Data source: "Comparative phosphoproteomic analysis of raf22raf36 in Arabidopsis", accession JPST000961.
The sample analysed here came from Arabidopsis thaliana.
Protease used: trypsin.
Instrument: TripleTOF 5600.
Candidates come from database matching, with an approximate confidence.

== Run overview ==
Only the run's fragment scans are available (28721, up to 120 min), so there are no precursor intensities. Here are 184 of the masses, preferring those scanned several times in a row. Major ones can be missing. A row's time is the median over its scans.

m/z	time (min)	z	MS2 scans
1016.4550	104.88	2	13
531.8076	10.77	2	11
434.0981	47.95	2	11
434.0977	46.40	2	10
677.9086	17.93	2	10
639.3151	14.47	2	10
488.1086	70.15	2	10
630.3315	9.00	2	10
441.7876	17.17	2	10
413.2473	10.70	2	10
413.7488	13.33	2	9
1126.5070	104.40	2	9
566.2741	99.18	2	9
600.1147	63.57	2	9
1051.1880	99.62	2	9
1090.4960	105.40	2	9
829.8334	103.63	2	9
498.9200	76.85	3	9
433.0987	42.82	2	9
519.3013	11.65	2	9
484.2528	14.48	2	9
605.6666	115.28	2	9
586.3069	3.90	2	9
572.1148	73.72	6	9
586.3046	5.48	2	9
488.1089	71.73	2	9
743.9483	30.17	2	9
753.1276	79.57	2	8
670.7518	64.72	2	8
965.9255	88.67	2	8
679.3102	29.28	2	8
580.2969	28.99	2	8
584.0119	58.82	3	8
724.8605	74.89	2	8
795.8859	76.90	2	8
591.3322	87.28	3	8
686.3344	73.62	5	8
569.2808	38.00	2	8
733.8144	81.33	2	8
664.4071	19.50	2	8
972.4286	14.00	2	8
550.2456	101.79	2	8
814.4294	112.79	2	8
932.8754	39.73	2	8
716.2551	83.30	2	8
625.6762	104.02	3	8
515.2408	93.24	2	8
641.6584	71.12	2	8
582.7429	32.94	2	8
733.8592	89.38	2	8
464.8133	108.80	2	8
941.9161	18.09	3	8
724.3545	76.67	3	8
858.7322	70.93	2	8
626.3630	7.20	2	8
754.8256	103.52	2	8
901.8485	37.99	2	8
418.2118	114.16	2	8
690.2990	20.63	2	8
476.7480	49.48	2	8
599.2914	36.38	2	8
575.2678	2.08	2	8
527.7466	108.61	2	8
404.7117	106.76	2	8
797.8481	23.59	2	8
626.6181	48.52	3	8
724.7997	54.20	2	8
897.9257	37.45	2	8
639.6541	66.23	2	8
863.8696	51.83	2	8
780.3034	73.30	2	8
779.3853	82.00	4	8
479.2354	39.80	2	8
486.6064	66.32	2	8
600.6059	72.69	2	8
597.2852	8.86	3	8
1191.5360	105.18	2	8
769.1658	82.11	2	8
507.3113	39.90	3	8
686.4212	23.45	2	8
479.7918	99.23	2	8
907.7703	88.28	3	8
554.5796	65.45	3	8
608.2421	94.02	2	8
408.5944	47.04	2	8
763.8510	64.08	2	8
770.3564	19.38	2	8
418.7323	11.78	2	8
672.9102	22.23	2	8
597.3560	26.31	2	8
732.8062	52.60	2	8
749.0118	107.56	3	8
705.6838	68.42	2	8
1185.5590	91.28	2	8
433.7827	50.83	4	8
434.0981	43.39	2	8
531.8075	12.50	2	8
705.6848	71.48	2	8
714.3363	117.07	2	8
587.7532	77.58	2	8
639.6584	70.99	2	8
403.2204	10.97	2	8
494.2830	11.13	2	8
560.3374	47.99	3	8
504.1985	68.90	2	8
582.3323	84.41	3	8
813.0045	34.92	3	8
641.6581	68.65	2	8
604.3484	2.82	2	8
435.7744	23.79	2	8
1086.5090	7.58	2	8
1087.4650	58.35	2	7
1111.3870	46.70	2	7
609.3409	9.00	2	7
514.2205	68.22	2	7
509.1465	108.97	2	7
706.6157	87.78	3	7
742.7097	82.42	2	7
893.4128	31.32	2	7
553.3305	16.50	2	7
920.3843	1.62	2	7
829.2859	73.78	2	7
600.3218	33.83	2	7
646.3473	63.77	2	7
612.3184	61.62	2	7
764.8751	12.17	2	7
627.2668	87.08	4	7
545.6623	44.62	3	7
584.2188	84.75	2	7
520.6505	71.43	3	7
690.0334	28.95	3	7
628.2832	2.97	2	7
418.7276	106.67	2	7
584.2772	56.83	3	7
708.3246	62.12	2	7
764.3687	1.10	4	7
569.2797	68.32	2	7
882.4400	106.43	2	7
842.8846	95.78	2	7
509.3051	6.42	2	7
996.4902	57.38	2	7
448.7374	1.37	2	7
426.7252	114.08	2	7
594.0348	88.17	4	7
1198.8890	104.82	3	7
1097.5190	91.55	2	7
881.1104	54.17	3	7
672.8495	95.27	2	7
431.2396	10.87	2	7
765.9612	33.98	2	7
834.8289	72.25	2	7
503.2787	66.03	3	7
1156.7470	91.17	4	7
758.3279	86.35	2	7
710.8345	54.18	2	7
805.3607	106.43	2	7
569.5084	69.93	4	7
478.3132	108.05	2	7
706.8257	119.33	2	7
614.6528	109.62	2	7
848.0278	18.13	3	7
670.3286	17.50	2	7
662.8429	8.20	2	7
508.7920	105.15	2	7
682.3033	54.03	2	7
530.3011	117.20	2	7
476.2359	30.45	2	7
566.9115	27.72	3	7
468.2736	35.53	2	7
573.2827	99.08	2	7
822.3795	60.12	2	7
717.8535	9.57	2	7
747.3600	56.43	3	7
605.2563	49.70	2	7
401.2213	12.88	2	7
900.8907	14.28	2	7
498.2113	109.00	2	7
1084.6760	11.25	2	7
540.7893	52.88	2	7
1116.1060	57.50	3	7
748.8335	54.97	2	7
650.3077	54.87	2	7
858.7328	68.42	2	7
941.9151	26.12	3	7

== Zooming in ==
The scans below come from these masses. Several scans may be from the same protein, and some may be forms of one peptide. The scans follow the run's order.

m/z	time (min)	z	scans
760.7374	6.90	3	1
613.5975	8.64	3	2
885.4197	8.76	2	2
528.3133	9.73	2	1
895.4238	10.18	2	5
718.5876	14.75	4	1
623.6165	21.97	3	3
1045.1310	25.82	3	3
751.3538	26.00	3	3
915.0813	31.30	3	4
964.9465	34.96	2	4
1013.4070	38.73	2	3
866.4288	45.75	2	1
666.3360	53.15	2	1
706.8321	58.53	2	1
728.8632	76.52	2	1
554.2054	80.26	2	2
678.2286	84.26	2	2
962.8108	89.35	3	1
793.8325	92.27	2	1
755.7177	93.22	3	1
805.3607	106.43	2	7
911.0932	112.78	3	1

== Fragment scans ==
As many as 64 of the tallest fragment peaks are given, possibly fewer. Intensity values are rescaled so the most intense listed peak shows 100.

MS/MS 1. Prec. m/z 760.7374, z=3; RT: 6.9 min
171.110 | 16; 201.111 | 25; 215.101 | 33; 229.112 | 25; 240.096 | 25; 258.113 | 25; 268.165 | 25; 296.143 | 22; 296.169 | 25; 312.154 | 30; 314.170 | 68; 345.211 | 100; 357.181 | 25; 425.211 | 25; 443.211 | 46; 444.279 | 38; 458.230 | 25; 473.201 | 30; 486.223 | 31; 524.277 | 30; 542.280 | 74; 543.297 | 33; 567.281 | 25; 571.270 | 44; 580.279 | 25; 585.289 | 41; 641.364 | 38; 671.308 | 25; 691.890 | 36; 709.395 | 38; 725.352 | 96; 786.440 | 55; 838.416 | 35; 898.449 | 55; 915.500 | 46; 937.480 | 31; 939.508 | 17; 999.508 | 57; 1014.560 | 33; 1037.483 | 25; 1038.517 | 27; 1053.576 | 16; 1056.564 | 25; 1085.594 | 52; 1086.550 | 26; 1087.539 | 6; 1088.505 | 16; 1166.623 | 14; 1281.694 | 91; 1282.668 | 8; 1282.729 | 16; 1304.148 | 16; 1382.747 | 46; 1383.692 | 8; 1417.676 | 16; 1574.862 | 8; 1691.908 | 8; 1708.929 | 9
Assignment: [+42.0106]-ATVEVEQVTPVAVENVEVPTK
Probability: 0.99
Protein: Cytosolic calcium-binding protein 2 (CCaP2, O65370)
Fragment annotation:
345.211 → y3 +PTK
444.279 → y4 +V
786.440 → y7 +NVE
1014.560 → y9 +VE
1085.594 → y10 +A
543.297 → y10^2
1281.694 → y12 +PV
641.364 → y12^2
1382.747 → y13 +T
691.890 → y13^2
215.101 → b2 +[+42.0106]-AT
314.170 → b3 +V
443.211 → b4 +E
542.280 → b5 +V
898.449 → b8 +EQV
999.508 → b9 +T
1166.623 → y11-H2O
425.211 → b4-H2O
524.277 → b5-H2O
268.165 → internal PVA

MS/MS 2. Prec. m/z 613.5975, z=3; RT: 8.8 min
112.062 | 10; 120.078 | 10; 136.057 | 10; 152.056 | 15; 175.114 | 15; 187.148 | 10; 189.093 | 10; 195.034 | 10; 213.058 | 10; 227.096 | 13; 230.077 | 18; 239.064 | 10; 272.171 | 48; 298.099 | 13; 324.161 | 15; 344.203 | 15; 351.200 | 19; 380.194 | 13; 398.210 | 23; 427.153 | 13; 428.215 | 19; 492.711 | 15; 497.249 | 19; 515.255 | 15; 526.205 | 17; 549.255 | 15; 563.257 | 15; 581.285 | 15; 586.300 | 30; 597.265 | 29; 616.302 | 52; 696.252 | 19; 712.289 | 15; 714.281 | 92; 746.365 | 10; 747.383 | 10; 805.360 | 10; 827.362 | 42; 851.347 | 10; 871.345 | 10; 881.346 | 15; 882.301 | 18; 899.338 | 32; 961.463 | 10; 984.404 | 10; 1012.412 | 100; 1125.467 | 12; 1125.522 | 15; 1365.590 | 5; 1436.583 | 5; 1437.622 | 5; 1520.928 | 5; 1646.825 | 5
Assignment: DNSVC[+57.0215]HEGIITSSS[+79.9663]PR
Probability: 0.80
Other candidates: DNSVC[+57.0215]HEGIITSS[+79.9663]SPR [0.10]
These differ only in where the modification sits.
Protein: Transducin/WD40 repeat-like superfamily protein (DAW1, F4JN30)
Fragment annotation for the leading candidate:
272.171 → y2 +PR
526.205 → y4 +SS[+79.9663]
714.281 → y6 +TS
827.362 → y7 +I
805.360 → y14^2
230.077 → b2 +DN
899.338 → b8
1012.412 → b9 +I
1125.522 → b10 +I
563.257 → b10^2
515.255 → y5-H3PO4
616.302 → y6-H3PO4
696.252 → b6-NH3
882.301 → b8-NH3
298.099 → internal C[+57.0215]H

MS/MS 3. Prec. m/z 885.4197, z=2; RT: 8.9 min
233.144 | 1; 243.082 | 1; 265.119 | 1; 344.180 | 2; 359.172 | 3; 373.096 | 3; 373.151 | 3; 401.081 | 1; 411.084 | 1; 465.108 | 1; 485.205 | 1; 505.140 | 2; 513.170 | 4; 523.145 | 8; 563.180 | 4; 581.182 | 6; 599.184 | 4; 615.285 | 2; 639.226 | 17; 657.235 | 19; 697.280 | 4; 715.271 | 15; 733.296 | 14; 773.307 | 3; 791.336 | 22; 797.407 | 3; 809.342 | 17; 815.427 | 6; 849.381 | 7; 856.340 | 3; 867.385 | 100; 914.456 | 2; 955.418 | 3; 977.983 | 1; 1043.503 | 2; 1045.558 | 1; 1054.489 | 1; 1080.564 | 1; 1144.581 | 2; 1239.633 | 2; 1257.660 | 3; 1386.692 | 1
Assignment: IETPSSTVVETIEYDS
Probability: 0.90
Protein: Probable plastid-lipid-associated protein 13, chloroplastic (PAP13, Q8S9M1)
Fragment annotation:
955.418 → y8
1054.489 → y9 +V
344.180 → b3 +IET
1144.581 → b11
1257.660 → b12 +I
1386.692 → b13 +E
797.407 → b8-H2O
1239.633 → b12-H2O

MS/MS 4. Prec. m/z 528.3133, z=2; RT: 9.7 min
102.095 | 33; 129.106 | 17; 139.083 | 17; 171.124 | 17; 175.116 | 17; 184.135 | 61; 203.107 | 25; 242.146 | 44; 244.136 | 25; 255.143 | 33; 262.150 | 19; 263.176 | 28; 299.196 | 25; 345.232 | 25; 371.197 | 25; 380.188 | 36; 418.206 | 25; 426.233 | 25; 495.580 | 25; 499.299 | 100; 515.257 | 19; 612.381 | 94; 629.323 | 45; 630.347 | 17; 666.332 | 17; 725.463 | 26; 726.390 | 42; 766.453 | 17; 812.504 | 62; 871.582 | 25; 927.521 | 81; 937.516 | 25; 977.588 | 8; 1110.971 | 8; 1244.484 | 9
Assignment: KDSIIGAVPR
Probability: 0.99
Protein: Thioredoxin M4, chloroplastic (At3g15360, Q9SEU6)
Fragment annotation:
175.116 → y1 +R
499.299 → y5
612.381 → y6 +I
725.463 → y7 +I
812.504 → y8 +S
927.521 → y9 +D
255.143 → y2-NH3
426.233 → b4-H2O
766.453 → b8-H2O

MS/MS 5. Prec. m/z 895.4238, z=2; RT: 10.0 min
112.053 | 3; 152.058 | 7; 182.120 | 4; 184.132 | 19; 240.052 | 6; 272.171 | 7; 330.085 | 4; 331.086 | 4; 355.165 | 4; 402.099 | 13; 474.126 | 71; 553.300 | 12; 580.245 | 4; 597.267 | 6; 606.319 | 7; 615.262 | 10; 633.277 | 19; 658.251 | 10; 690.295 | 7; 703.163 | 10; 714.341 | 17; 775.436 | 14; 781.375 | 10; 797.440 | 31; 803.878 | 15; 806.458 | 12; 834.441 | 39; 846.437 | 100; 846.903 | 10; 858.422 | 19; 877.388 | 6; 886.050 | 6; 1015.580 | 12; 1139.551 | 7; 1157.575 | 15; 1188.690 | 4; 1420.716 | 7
Assignment: LDAPRPTT[+79.9663]PKPPS[+79.9663]PR
Probability: 0.80
Other candidates: LDAPRPT[+79.9663]TPKPPS[+79.9663]PR [0.05]
These differ only in where the modification sits.
Protein: Protein IQ-DOMAIN 14 (IQD14, Q8LPG9)
Fragment annotation for the leading candidate:
272.171 → y2 +PR
633.277 → y5 +PPS[+79.9663]
858.422 → y7 +PK
781.375 → y13^2
553.300 → b5
1157.575 → b10
615.262 → y5-H2O
834.441 → b8-H3PO4
1139.551 → b10-H2O
1420.716 → b13-H3PO4
846.437 → precursor-H3PO4^2

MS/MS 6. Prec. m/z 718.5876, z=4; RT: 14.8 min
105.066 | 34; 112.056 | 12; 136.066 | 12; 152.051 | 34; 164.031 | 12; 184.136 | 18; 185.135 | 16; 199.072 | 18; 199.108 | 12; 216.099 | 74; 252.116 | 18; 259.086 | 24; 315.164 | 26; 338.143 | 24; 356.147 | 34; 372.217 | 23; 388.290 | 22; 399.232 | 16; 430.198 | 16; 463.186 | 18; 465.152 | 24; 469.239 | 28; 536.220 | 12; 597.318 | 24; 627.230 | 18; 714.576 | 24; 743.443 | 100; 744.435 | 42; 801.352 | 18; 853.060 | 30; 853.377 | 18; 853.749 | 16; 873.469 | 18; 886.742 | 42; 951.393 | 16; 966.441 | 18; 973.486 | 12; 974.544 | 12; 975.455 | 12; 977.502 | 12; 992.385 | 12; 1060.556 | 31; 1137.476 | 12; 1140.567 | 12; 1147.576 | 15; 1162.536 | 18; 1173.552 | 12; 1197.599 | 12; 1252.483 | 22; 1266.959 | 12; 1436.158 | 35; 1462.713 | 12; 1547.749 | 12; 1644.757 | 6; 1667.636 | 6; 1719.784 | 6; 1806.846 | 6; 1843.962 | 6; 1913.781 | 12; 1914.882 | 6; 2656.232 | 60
Assignment: SQVDGSTEQS[+79.9663]PKLESASSTEPEELKK
Probability: 0.55
Other candidates: SQVDGSTEQSPKLES[+79.9663]ASSTEPEELKK [0.10]; SQVDGS[+79.9663]TEQSPKLESASSTEPEELKK [0.10]; SQVDGST[+79.9663]EQSPKLESASSTEPEELKK [0.05]
These differ only in where the modification sits.
Protein: Pre-mRNA-processing factor 39-1 (PRP39-1, Q93ZR3)
Fragment annotation for the leading candidate:
388.290 → y3 +LKK
743.443 → y6 +PEE
372.217 → y6^2
1060.556 → y9 +STE
1147.576 → y10 +S
853.060 → y23^3
2656.232 → y24 +V
216.099 → b2 +SQ
315.164 → b3 +V
430.198 → b4 +D
199.072 → b2-NH3
1436.158 → precursor^2
356.147 → internal EPE

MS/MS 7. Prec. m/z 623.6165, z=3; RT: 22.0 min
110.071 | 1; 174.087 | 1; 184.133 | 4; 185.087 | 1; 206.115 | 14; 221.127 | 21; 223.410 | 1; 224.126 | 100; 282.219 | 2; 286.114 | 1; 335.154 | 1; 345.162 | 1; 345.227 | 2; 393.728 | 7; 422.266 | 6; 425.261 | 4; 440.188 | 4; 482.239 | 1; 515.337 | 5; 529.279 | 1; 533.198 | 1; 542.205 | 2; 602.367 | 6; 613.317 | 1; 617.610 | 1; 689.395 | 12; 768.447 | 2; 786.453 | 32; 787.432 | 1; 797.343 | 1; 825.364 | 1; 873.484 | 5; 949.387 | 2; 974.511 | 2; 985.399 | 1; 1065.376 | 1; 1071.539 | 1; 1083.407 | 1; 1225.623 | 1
Assignment: NS[+79.9663]SFQHNTSPSSGIGIR
Probability: 0.50
Other candidates: NSS[+79.9663]FQHNTSPSSGIGIR [0.45]
These differ only in where the modification sits.
Protein: Proline-rich cell wall protein-like (At5g53330, Q8LG11)
Fragment annotation for the leading candidate:
345.227 → y3 +GIR
515.337 → y5 +GI
602.367 → y6 +S
689.395 → y7 +S
786.453 → y8 +P
393.728 → y8^2
873.484 → y9 +S
974.511 → y10 +T
1225.623 → y12 +HN
613.317 → y12^2
1083.407 → b9
542.205 → b9^2
768.447 → y8-H2O
1071.539 → y11-NH3
797.343 → b7-H3PO4
985.399 → b9-H3PO4
1065.376 → b9-H2O
533.198 → b9-H2O^2
617.610 → precursor-H2O^3
440.188 → internal HNTS
110.071 → Imm-H

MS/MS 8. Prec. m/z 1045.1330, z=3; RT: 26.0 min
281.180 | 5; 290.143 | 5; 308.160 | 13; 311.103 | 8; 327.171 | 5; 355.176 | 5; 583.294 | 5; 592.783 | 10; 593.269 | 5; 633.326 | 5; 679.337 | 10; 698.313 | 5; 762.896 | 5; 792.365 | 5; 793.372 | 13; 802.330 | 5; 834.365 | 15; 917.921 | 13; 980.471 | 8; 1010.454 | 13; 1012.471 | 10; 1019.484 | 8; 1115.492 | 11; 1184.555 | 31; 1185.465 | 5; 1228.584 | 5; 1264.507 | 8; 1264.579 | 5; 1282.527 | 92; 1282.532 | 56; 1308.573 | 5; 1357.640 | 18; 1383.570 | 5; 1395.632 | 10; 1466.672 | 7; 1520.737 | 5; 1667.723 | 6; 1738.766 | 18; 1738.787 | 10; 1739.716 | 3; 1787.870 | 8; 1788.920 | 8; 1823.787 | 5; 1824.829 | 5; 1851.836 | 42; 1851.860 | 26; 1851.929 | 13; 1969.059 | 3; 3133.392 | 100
Assignment: TVDDGIHELFTEYM[+15.9949]ALPS[+79.9663]PQNTTSEGGK
Probability: 0.90
Protein: Zinc finger BED domain-containing protein DAYSLEEPER (HAT, Q9M2N5)
Fragment annotation:
679.337 → y7
793.372 → y8 +N
1185.465 → y11 +S[+79.9663]PQ
1282.532 → y12 +P
1395.632 → y13 +L
698.313 → y13^2
1466.672 → y14 +A
980.471 → b9
1228.584 → b11 +FT
1357.640 → b12 +E
1667.723 → b14 +YM[+15.9949]
834.365 → b14^2
1738.766 → b15 +A
1851.836 → b16 +L
1184.555 → y12-H3PO4
1264.507 → y12-H2O
592.783 → y12-H3PO4^2
1012.471 → precursor-H3PO4^3
3133.392 → precursor

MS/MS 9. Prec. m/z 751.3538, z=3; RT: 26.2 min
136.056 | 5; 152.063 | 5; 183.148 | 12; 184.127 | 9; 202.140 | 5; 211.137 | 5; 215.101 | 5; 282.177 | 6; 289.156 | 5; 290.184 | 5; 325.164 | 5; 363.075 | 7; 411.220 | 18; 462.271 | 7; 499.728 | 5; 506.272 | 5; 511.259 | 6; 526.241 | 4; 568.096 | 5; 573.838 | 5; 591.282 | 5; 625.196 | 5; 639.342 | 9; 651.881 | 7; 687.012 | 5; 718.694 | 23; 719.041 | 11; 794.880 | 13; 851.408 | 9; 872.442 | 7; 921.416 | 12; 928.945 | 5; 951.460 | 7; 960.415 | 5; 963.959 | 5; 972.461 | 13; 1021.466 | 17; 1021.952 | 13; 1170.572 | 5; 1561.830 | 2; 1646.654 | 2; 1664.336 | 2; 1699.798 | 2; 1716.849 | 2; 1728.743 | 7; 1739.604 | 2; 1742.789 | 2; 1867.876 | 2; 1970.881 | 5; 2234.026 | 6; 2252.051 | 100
Assignment: unidentified

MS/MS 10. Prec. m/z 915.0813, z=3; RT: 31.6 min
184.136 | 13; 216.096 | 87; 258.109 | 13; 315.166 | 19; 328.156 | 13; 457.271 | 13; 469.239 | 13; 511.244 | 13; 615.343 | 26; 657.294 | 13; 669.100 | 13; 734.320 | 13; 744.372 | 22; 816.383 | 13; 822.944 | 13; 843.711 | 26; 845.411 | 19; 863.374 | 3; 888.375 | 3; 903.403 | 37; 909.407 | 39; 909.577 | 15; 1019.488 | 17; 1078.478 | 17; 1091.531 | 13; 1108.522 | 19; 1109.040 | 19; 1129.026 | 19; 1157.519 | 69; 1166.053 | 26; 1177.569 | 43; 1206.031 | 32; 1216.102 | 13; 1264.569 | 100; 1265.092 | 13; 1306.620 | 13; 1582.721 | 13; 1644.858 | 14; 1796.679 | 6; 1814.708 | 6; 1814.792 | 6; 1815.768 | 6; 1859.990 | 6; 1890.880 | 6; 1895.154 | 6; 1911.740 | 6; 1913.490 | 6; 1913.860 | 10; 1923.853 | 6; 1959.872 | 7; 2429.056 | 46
Assignment: SQVDGSTEQS[+79.9663]PKLESASSTEPEELK
Probability: 0.75
Other candidates: SQVDGST[+79.9663]EQSPKLESASSTEPEELK [0.05]; SQVDGS[+79.9663]TEQSPKLESASSTEPEELK [0.05]
These differ only in where the modification sits.
Protein: Pre-mRNA-processing factor 39-1 (PRP39-1, Q93ZR3)
Fragment annotation for the leading candidate:
615.343 → y5
744.372 → y6 +E
845.411 → y7 +T
1019.488 → y9 +SS
1177.569 → y11 +SA
1306.620 → y12 +E
1644.858 → y15 +PKL
1129.026 → y20^2
1157.519 → y21^2 +G
2429.056 → y22 +D
1264.569 → y23^2 +V
216.096 → b2 +SQ
315.166 → b3 +V
1108.522 → y21-H3PO4^2
1166.053 → y22-H3PO4^2
1206.031 → y22-H2O^2
657.294 → b7-H2O
909.407 → precursor-NH3^3
258.109 → internal EQ

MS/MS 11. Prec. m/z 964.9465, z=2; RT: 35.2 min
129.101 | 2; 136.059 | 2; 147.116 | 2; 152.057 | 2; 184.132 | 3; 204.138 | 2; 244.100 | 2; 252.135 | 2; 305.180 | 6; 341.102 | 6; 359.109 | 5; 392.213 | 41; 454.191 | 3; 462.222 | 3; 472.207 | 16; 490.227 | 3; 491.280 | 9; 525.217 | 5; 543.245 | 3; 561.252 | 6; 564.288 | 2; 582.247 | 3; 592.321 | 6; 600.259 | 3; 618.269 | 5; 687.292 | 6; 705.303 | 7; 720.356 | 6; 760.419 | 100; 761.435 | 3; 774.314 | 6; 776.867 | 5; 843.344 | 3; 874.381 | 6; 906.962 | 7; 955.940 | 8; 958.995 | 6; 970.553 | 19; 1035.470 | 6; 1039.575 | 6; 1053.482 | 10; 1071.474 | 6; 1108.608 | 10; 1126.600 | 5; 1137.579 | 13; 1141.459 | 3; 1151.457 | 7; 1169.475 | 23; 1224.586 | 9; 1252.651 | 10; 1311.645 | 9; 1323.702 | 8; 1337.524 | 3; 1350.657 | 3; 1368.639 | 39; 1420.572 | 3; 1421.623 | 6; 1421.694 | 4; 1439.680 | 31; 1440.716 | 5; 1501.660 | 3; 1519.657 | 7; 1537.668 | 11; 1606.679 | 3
Assignment: DSSSIAGSSS[+79.9663]PIPATVSTGK
Probability: 0.90
Other candidates: DSSSIAGSS[+79.9663]SPIPATVSTGK [0.05]
These differ only in where the modification sits.
Protein: TOM1-like protein 6 (TOL6, O80910)
Fragment annotation for the leading candidate:
204.138 → y2 +GK
305.180 → y3 +T
392.213 → y4 +S
491.280 → y5 +V
592.321 → y6 +T
760.419 → y8 +PA
970.553 → y10 +PI
1224.586 → y12 +SS[+79.9663]
1311.645 → y13 +S
1368.639 → y14 +G
1439.680 → y15 +A
720.356 → y15^2
561.252 → b6
618.269 → b7 +G
705.303 → b8 +S
1169.475 → b12
1537.668 → b16
129.101 → y1-H2O
1039.575 → y11-H3PO4
1126.600 → y12-H3PO4
1350.657 → y14-H2O
1421.694 → y15-H2O
472.207 → b5-H2O
543.245 → b6-H2O
600.259 → b7-H2O
687.292 → b8-H2O
774.314 → b9-H2O
1071.474 → b12-H3PO4
1151.457 → b12-H2O
1420.572 → b15-H2O
1519.657 → b16-H2O
1606.679 → b17-H2O
955.940 → precursor-H2O^2

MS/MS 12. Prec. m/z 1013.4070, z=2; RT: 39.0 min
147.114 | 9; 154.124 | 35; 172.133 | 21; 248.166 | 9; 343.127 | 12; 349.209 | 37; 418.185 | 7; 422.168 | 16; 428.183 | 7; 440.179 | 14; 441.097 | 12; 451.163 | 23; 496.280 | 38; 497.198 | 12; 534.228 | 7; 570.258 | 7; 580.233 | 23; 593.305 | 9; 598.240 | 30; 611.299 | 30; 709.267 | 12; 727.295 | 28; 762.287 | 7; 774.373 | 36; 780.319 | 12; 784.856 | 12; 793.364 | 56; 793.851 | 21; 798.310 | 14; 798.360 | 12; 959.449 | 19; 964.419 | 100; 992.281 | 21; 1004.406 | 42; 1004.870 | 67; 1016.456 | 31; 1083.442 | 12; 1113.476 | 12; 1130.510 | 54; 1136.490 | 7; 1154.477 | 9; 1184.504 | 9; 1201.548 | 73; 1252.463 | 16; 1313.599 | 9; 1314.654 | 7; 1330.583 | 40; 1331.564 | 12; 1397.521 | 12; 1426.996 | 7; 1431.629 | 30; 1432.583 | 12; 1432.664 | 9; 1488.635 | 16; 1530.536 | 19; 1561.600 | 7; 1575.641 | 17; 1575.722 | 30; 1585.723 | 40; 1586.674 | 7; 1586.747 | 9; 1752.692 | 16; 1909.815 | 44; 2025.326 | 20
Assignment: GSES[+79.9663]PGTEANGNAYDFTTK
Probability: 0.85
Other candidates: GS[+79.9663]ESPGTEANGNAYDFTTK [0.15]
These differ only in where the modification sits.
Protein: Serine/threonine protein phosphatase 2A 55 kDa regulatory subunit B beta isoform (PP2AB2, Q39247)
Fragment annotation for the leading candidate:
147.114 → y1 +K
349.209 → y3 +TT
496.280 → y4 +F
611.299 → y5 +D
774.373 → y6 +Y
959.449 → y8 +NA
1016.456 → y9 +G
1130.510 → y10 +N
1201.548 → y11 +A
1330.583 → y12 +E
1431.629 → y13 +T
1488.635 → y14 +G
1585.723 → y15 +P
793.364 → y15^2
1752.692 → y16 +S[+79.9663]
441.097 → b4
1252.463 → b13
1530.536 → b15 +YD
1113.476 → y10-NH3
1184.504 → y11-NH3
784.856 → y15-NH3^2
343.127 → b4-H3PO4
440.179 → b5-H3PO4
497.198 → b6-H3PO4
598.240 → b7-H3PO4
727.295 → b8-H3PO4
1083.442 → b12-H3PO4
1154.477 → b13-H3PO4
1397.521 → b14-H2O
1432.583 → b15-H3PO4
964.419 → precursor-H3PO4^2
1004.406 → precursor-H2O^2

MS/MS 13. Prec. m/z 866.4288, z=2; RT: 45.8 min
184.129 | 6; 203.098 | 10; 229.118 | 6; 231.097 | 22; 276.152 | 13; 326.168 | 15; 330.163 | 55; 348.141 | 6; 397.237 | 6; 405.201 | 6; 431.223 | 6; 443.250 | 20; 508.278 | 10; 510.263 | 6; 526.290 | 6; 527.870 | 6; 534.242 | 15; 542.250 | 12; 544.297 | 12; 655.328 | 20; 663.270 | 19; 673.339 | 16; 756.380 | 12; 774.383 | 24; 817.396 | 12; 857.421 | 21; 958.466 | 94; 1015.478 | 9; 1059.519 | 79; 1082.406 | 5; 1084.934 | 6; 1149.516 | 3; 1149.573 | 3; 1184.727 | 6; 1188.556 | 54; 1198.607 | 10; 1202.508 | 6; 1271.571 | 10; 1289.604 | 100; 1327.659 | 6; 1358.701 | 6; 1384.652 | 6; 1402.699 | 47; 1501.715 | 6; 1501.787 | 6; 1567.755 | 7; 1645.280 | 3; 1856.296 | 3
Assignment: TEVITETPVVEEEEK
Probability: 0.99
Protein: Cytosolic calcium-binding protein 2 (CCaP2, O65370)
Fragment annotation:
276.152 → y2 +EK
405.201 → y3 +E
534.242 → y4 +E
663.270 → y5 +E
958.466 → y8 +PVV
1059.519 → y9 +T
1188.556 → y10 +E
1289.604 → y11 +T
1402.699 → y12 +I
1501.787 → y13 +V
231.097 → b2 +TE
330.163 → b3 +V
443.250 → b4 +I
544.297 → b5 +T
673.339 → b6 +E
774.383 → b7 +T
1198.607 → b11
1327.659 → b12 +E
526.290 → b5-H2O
655.328 → b6-H2O
756.380 → b7-H2O
1567.755 → b14-H2O
857.421 → precursor-H2O^2
229.118 → internal EV

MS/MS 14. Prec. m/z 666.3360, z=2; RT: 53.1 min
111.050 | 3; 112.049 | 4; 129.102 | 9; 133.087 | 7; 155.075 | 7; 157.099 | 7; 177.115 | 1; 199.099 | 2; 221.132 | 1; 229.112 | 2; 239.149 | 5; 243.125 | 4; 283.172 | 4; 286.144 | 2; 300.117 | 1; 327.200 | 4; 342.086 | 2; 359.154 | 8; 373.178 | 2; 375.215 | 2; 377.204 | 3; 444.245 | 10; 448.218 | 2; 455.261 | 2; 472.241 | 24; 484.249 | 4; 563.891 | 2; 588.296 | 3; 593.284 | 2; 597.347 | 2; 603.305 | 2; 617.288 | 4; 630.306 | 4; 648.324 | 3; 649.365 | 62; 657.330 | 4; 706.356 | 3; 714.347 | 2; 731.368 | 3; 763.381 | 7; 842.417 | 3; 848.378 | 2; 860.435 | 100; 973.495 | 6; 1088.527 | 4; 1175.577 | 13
Assignment: GVSDLPGLTDTEK
Probability: 0.99
Protein: Small ribosomal subunit protein eS6y (RPS6B, P51430)
Fragment annotation:
377.204 → y3 +TEK
593.284 → y5 +TD
706.356 → y6 +L
763.381 → y7 +G
860.435 → y8 +P
1088.527 → y10 +DL
1175.577 → y11 +S
588.296 → y11^2
157.099 → b2 +GV
359.154 → b4 +SD
472.241 → b5 +L
842.417 → y8-H2O
129.102 → a2
444.245 → a5
657.330 → precursor-H2O^2

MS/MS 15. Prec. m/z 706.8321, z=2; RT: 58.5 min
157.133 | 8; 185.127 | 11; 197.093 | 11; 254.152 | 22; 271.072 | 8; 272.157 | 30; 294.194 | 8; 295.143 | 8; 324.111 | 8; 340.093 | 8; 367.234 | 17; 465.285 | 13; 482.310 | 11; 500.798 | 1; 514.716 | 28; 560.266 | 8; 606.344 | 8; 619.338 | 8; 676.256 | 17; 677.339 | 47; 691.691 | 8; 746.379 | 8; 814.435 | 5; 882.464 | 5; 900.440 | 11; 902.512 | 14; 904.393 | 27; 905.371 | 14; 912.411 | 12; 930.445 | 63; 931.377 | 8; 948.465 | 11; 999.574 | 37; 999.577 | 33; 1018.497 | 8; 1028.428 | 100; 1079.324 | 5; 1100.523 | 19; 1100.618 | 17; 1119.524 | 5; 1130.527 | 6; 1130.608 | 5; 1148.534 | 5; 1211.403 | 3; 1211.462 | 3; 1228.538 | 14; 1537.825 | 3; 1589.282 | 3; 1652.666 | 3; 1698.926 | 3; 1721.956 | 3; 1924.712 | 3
Assignment: AISLPSS[+79.9663]PQNYR
Probability: 0.75
Other candidates: AISLPS[+79.9663]SPQNYR [0.15]
These differ only in where the modification sits.
Protein: Uncharacterized protein F14P22.230 (F14P22.230, Q9M2F3)
Fragment annotation for the leading candidate:
677.339 → y5
931.377 → y7 +SS[+79.9663]
1028.428 → y8 +P
514.716 → y8^2
1228.538 → y10 +SL
185.127 → b2 +AI
272.157 → b3 +S
930.445 → y8-H3PO4
254.152 → b3-H2O
367.234 → b4-H2O
157.133 → a2

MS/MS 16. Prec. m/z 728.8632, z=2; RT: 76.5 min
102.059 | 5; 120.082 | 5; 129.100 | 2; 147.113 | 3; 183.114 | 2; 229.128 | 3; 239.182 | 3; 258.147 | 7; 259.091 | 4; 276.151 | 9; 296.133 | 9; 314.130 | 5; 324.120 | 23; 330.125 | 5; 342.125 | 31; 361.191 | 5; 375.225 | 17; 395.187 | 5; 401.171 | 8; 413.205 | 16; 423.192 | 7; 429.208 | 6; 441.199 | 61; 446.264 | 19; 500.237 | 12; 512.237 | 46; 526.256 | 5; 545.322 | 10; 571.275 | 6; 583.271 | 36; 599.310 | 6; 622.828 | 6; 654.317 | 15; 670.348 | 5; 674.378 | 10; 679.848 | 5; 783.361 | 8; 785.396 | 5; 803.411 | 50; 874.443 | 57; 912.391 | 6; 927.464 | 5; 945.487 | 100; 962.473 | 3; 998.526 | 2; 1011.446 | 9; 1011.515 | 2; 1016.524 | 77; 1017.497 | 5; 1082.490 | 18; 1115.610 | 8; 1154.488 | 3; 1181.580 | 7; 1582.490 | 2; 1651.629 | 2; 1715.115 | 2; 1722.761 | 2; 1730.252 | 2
Assignment: [-17.0265]-QTEVAAAEEVAVEK
Probability: 0.99
Protein: Cytosolic calcium-binding protein 2 (CCaP2, O65370) (or a close relative)
Fragment annotation:
147.113 → y1 +K
276.151 → y2 +E
375.225 → y3 +V
446.264 → y4 +A
545.322 → y5 +V
674.378 → y6 +E
803.411 → y7 +E
874.443 → y8 +A
945.487 → y9 +A
1016.524 → y10 +A
1115.610 → y11 +V
622.828 → y12^2 +E
342.125 → b3 +[-17.0265]-QTE
441.199 → b4 +V
512.237 → b5 +A
583.271 → b6 +A
654.317 → b7 +A
783.361 → b8 +E
912.391 → b9 +E
1011.446 → b10 +V
1082.490 → b11 +A
1181.580 → b12 +V
258.147 → y2-H2O
785.396 → y7-H2O
429.208 → y8-NH3^2
927.464 → y9-H2O
998.526 → y10-H2O
324.120 → b3-H2O
423.192 → b4-H2O
314.130 → a3
413.205 → a4
259.091 → internal EE

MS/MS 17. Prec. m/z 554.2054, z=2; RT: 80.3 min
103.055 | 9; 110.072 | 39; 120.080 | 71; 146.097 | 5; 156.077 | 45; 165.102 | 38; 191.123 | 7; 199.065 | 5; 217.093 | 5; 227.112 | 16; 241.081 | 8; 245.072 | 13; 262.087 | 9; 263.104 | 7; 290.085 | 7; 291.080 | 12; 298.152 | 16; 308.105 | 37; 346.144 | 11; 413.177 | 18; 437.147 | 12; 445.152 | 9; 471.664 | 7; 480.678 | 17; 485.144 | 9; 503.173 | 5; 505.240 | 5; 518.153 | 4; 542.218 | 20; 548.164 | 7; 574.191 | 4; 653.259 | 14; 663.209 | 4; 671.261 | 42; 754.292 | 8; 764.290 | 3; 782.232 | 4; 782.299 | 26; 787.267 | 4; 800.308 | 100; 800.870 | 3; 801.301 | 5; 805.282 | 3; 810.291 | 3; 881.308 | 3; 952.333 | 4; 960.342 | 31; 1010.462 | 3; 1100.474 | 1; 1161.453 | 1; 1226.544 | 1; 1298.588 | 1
Assignment: FC[+57.0215]EEEDAAH
Probability: 0.99
Protein: Glycine cleavage system H protein 1, mitochondrial (GDH1, P25855) (or a close relative)
Fragment annotation:
156.077 → y1 +H
227.112 → y2 +A
298.152 → y3 +A
413.177 → y4 +D
542.218 → y5 +E
671.261 → y6 +E
800.308 → y7 +E
960.342 → y8 +C[+57.0215]
480.678 → y8^2
308.105 → b2 +FC[+57.0215]
437.147 → b3 +E
881.308 → b7
952.333 → b8 +A
653.259 → y6-H2O
782.299 → y7-H2O
471.664 → y8-H2O^2
445.152 → internal EEDA
548.164 → internal C[+57.0215]EEE
110.072 → Imm-H
120.080 → Imm-F

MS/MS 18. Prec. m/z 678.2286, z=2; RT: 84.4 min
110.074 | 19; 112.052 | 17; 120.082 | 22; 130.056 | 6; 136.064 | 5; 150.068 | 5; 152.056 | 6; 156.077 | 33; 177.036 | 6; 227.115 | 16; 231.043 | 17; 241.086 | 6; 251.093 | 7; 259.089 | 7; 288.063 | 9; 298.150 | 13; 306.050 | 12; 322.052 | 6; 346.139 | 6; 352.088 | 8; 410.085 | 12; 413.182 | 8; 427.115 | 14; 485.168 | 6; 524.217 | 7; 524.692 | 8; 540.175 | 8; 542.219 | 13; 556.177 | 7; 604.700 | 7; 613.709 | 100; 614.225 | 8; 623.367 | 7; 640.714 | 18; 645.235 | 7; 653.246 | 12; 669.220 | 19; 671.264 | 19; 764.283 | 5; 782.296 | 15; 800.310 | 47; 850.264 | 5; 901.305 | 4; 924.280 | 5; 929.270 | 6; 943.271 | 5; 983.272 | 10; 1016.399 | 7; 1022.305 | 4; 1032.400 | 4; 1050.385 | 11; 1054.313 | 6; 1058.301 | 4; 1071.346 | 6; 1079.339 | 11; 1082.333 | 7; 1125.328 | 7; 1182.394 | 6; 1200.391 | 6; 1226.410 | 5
Relative to scan 17, the neutral mass is about 248.05 Da heavier. The peaks in common include that scan's y1, y2, y3, y4, y5, y6 and y7. Shifted by that mass, divided by the ion's charge: that scan's b8 to 1200.391, y8^2 to 604.700.
Assignment: FC[+305.0682]EEEDAAH
Probability: 0.90
Protein: Glycine cleavage system H protein 1, mitochondrial (GDH1, P25855) (or a close relative)
Fragment annotation:
156.077 → y1 +H
227.115 → y2 +A
298.150 → y3 +A
413.182 → y4 +D
542.219 → y5 +E
671.264 → y6 +E
800.310 → y7 +E
604.700 → y8^2 +C[+305.0682]
943.271 → b5
1058.301 → b6 +D
1200.391 → b8 +AA
524.217 → y5-H2O
653.246 → y6-H2O
782.296 → y7-H2O
1182.394 → b8-H2O
669.220 → precursor-H2O^2
110.074 → Imm-H
120.082 → Imm-F

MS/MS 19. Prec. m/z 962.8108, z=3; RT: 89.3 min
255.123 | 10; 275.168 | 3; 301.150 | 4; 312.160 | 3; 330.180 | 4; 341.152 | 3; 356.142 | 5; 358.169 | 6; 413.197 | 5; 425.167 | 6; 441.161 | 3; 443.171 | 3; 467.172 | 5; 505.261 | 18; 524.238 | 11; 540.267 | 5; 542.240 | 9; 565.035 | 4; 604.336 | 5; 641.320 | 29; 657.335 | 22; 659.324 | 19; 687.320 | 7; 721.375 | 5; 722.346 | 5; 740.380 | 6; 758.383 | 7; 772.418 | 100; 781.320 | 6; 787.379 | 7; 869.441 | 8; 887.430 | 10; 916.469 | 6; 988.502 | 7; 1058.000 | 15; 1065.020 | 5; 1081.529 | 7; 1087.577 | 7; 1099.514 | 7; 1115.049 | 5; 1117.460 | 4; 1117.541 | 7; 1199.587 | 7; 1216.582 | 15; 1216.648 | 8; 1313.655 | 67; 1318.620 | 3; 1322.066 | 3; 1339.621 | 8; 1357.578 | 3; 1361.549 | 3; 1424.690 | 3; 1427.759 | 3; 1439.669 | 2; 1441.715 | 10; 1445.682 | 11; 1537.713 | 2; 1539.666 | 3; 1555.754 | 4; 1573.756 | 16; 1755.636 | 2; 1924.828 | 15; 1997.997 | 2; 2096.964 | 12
Assignment: TVEETVVETEVTQQPEESVPAVTEQK
Probability: 0.99
Protein: Cytosolic calcium-binding protein 2 (CCaP2, O65370)
Fragment annotation:
275.168 → y2 +QK
505.261 → y4 +TE
604.336 → y5 +V
772.418 → y7 +PA
1087.577 → y10 +ESV
1313.655 → y12 +PE
657.335 → y12^2
1441.715 → y13 +Q
721.375 → y13^2
1065.020 → y19^2
659.324 → b6
758.383 → b7 +V
887.430 → b8 +E
988.502 → b9 +T
1117.541 → b10 +E
1216.582 → b11 +V
1445.682 → b13 +TQ
1573.756 → b14 +Q
1199.587 → y11-NH3
1424.690 → y13-NH3
312.160 → b3-H2O
542.240 → b5-H2O
641.320 → b6-H2O
740.380 → b7-H2O
869.441 → b8-H2O
1099.514 → b10-H2O
1555.754 → b14-H2O
2096.964 → b19-H2O
356.142 → internal PEE
358.169 → internal TQQ

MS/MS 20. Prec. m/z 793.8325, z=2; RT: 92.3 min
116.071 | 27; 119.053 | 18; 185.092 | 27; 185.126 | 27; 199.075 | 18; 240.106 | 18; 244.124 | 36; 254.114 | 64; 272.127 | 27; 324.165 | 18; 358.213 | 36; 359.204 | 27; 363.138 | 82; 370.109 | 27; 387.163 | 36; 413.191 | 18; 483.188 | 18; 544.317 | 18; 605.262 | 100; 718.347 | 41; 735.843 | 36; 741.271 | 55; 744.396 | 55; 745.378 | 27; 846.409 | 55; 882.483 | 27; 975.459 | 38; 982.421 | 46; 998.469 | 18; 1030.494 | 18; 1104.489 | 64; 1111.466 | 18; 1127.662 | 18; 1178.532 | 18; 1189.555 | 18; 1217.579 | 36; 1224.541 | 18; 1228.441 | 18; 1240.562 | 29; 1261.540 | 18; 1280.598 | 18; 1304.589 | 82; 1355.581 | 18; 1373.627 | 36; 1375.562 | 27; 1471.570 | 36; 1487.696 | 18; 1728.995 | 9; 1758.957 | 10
Assignment: M[+15.9949]SQLELQEELSS[+79.9663]P
Probability: 0.85
Other candidates: M[+15.9949]SQLELQEELS[+79.9663]SP [0.10]
These differ only in where the modification sits.
Protein: Nuclear pore complex protein NUP107 (NUP107, Q8L748)
Fragment annotation for the leading candidate:
116.071 → y1 +P
370.109 → y3 +SS[+79.9663]
483.188 → y4 +L
741.271 → y6 +EE
982.421 → y8 +LQ
1111.466 → y9 +E
1224.541 → y10 +L
363.138 → b3 +M[+15.9949]SQ
605.262 → b5 +LE
718.347 → b6 +L
846.409 → b7 +Q
975.459 → b8 +E
1104.489 → b9 +E
1217.579 → b10 +L
1304.589 → b11 +S
185.092 → y2-H3PO4
272.127 → y3-H3PO4
1373.627 → b12-H3PO4

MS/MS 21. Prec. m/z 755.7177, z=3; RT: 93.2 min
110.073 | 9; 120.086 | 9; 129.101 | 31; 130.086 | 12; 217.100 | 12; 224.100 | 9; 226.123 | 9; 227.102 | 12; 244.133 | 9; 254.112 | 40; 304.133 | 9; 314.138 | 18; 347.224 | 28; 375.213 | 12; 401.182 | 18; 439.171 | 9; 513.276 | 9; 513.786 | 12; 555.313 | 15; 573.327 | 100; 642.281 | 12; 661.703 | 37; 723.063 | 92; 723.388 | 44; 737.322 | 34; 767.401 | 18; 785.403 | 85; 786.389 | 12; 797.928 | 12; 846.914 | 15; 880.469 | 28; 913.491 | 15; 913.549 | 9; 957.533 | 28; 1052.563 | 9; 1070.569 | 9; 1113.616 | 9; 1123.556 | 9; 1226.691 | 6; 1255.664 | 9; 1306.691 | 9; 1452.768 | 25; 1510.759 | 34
Assignment: S[+79.9663]PSFSVKPELSIKPDPESLK
Probability: 0.75
Other candidates: SPS[+79.9663]FSVKPELSIKPDPESLK [0.20]
These differ only in where the modification sits.
Protein: AT1G73930 protein (At1g73930, B9DFN8)
Fragment annotation for the leading candidate:
347.224 → y3 +SLK
573.327 → y5 +PE
785.403 → y7 +PD
913.491 → y8 +K
513.786 → y9^2 +I
1113.616 → y10 +S
1226.691 → y11 +L
1452.768 → y13 +PE
957.533 → y17^2
846.914 → b15^2
129.101 → y1-H2O
130.086 → y1-NH3
555.313 → y5-H2O
767.401 → y7-H2O
254.112 → b3-H3PO4
401.182 → b4-H3PO4
797.928 → b15-H3PO4^2
723.063 → precursor-H3PO4^3
227.102 → internal PE

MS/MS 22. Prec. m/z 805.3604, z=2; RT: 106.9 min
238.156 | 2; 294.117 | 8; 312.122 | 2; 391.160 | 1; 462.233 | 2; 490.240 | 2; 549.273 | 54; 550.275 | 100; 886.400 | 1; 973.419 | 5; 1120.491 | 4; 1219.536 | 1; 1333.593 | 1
Assignment: FENVFSSISSS[+79.9663]PTK
Probability: 0.45
Other candidates: FENVFSSISS[+79.9663]SPTK [0.10]; FENVFSSIS[+79.9663]SSPTK [0.10]; FENVFSS[+79.9663]ISSSPTK [0.10]
These differ only in where the modification sits.
Protein: Auxilin-related protein 1 (AUXI1, Q9SU08) (or a close relative), if the peptide is right
Fragment annotation for the leading candidate:
886.400 → y8
973.419 → y9 +S
1120.491 → y10 +F
1333.593 → y12 +NV
391.160 → b3 +FEN

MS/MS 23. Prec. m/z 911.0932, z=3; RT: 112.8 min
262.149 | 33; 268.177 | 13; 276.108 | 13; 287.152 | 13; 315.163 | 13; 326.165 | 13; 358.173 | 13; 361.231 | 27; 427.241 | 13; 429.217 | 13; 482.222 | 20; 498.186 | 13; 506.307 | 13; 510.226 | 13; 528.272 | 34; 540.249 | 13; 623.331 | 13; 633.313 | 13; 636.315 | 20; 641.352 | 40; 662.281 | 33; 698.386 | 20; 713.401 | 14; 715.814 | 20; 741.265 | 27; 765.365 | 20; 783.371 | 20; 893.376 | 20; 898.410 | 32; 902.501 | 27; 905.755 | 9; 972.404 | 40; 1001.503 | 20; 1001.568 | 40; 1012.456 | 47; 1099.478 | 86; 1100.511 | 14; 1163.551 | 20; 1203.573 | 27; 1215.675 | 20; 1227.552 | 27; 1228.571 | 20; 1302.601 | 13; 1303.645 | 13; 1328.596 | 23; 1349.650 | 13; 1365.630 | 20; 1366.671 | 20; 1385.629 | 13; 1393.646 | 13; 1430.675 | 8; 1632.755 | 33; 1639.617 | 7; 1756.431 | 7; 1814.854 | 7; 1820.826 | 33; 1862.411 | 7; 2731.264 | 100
Assignment: VAEEVIFGDENVTTGASNDFM[+15.9949]QVSR
Probability: 0.99
Protein: ATP-dependent zinc metalloprotease FTSH 5, chloroplastic (FTSH5, Q9FH02) (or a close relative)
Fragment annotation:
262.149 → y2 +SR
636.315 → y5 +M[+15.9949]QV
783.371 → y6 +F
898.410 → y7 +D
1012.456 → y8 +N
1099.478 → y9 +S
1227.552 → y11 +GA
1328.596 → y12 +T
972.404 → y18^2
528.272 → b5
641.352 → b6 +I
1203.573 → b11
1302.601 → b12 +V
1632.755 → b16
765.365 → y6-H2O
1163.551 → y11-CH4SO
623.331 → b6-H2O
2731.264 → precursor

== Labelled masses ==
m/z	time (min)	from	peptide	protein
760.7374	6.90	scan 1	[+42.0106]-ATVEVEQVTPVAVENVEVPTK	CCaP2
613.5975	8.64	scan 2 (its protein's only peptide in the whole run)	DNSVC[+57.0215]HEGIITSSS[+79.9663]PR (site uncertain)	DAW1 (rests on one peptide)
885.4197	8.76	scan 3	IETPSSTVVETIEYDS	PAP13
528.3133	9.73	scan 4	KDSIIGAVPR	At3g15360
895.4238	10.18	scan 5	LDAPRPTT[+79.9663]PKPPS[+79.9663]PR (site uncertain)	IQD14
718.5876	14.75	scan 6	SQVDGSTEQS[+79.9663]PKLESASSTEPEELKK (site uncertain)	PRP39-1
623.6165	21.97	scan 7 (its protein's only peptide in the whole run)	NS[+79.9663]SFQHNTSPSSGIGIR (site uncertain)	Proline-rich cell wall protein-like (Q8LG11) (rests on one peptide)
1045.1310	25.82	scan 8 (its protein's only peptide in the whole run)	TVDDGIHELFTEYM[+15.9949]ALPS[+79.9663]PQNTTSEGGK	HAT (rests on one peptide)
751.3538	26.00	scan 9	unlabelled	-
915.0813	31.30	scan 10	SQVDGSTEQS[+79.9663]PKLESASSTEPEELK (site uncertain)	PRP39-1
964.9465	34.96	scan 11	DSSSIAGSSS[+79.9663]PIPATVSTGK (site uncertain)	TOL6
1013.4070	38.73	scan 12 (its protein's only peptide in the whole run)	GSES[+79.9663]PGTEANGNAYDFTTK (site uncertain)	PP2AB2 (rests on one peptide)
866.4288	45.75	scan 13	TEVITETPVVEEEEK	CCaP2
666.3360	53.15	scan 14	GVSDLPGLTDTEK	RPS6B
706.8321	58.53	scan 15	AISLPSS[+79.9663]PQNYR (site uncertain)	F14P22.230
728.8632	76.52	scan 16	[-17.0265]-QTEVAAAEEVAVEK	CCaP2 (or a close relative)
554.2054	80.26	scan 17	FC[+57.0215]EEEDAAH	GDH1 (or a close relative)
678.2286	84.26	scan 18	FC[+305.0682]EEEDAAH	GDH1 (or a close relative)
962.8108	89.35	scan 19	TVEETVVETEVTQQPEESVPAVTEQK	CCaP2
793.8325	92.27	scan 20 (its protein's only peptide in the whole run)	M[+15.9949]SQLELQEELSS[+79.9663]P (site uncertain)	NUP107 (rests on one peptide)
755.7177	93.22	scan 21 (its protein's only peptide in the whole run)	S[+79.9663]PSFSVKPELSIKPDPESLK (site uncertain)	AT1G73930 protein (B9DFN8) (rests on one peptide)
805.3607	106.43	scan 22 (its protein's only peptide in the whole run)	FENVFSSISSS[+79.9663]PTK (only a guess)	AUXI1 (or a close relative), if the peptide is right (rests on one peptide)
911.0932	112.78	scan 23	VAEEVIFGDENVTTGASNDFM[+15.9949]QVSR	FTSH5 (or a close relative)

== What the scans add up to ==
- Scans 1, 13, 16 and 19: 4 peptides of Cytosolic calcium-binding protein 2 (CCaP2, O65370). These scans cover residues 2-48, 83-97 and 122-135 of its 138 residues. 1 of the peptides could also come from a close relative.
- Scans 6 and 10: 2 peptides of Pre-mRNA-processing factor 39-1 (PRP39-1, Q93ZR3). These scans cover residues 295-320 of its 768 residues.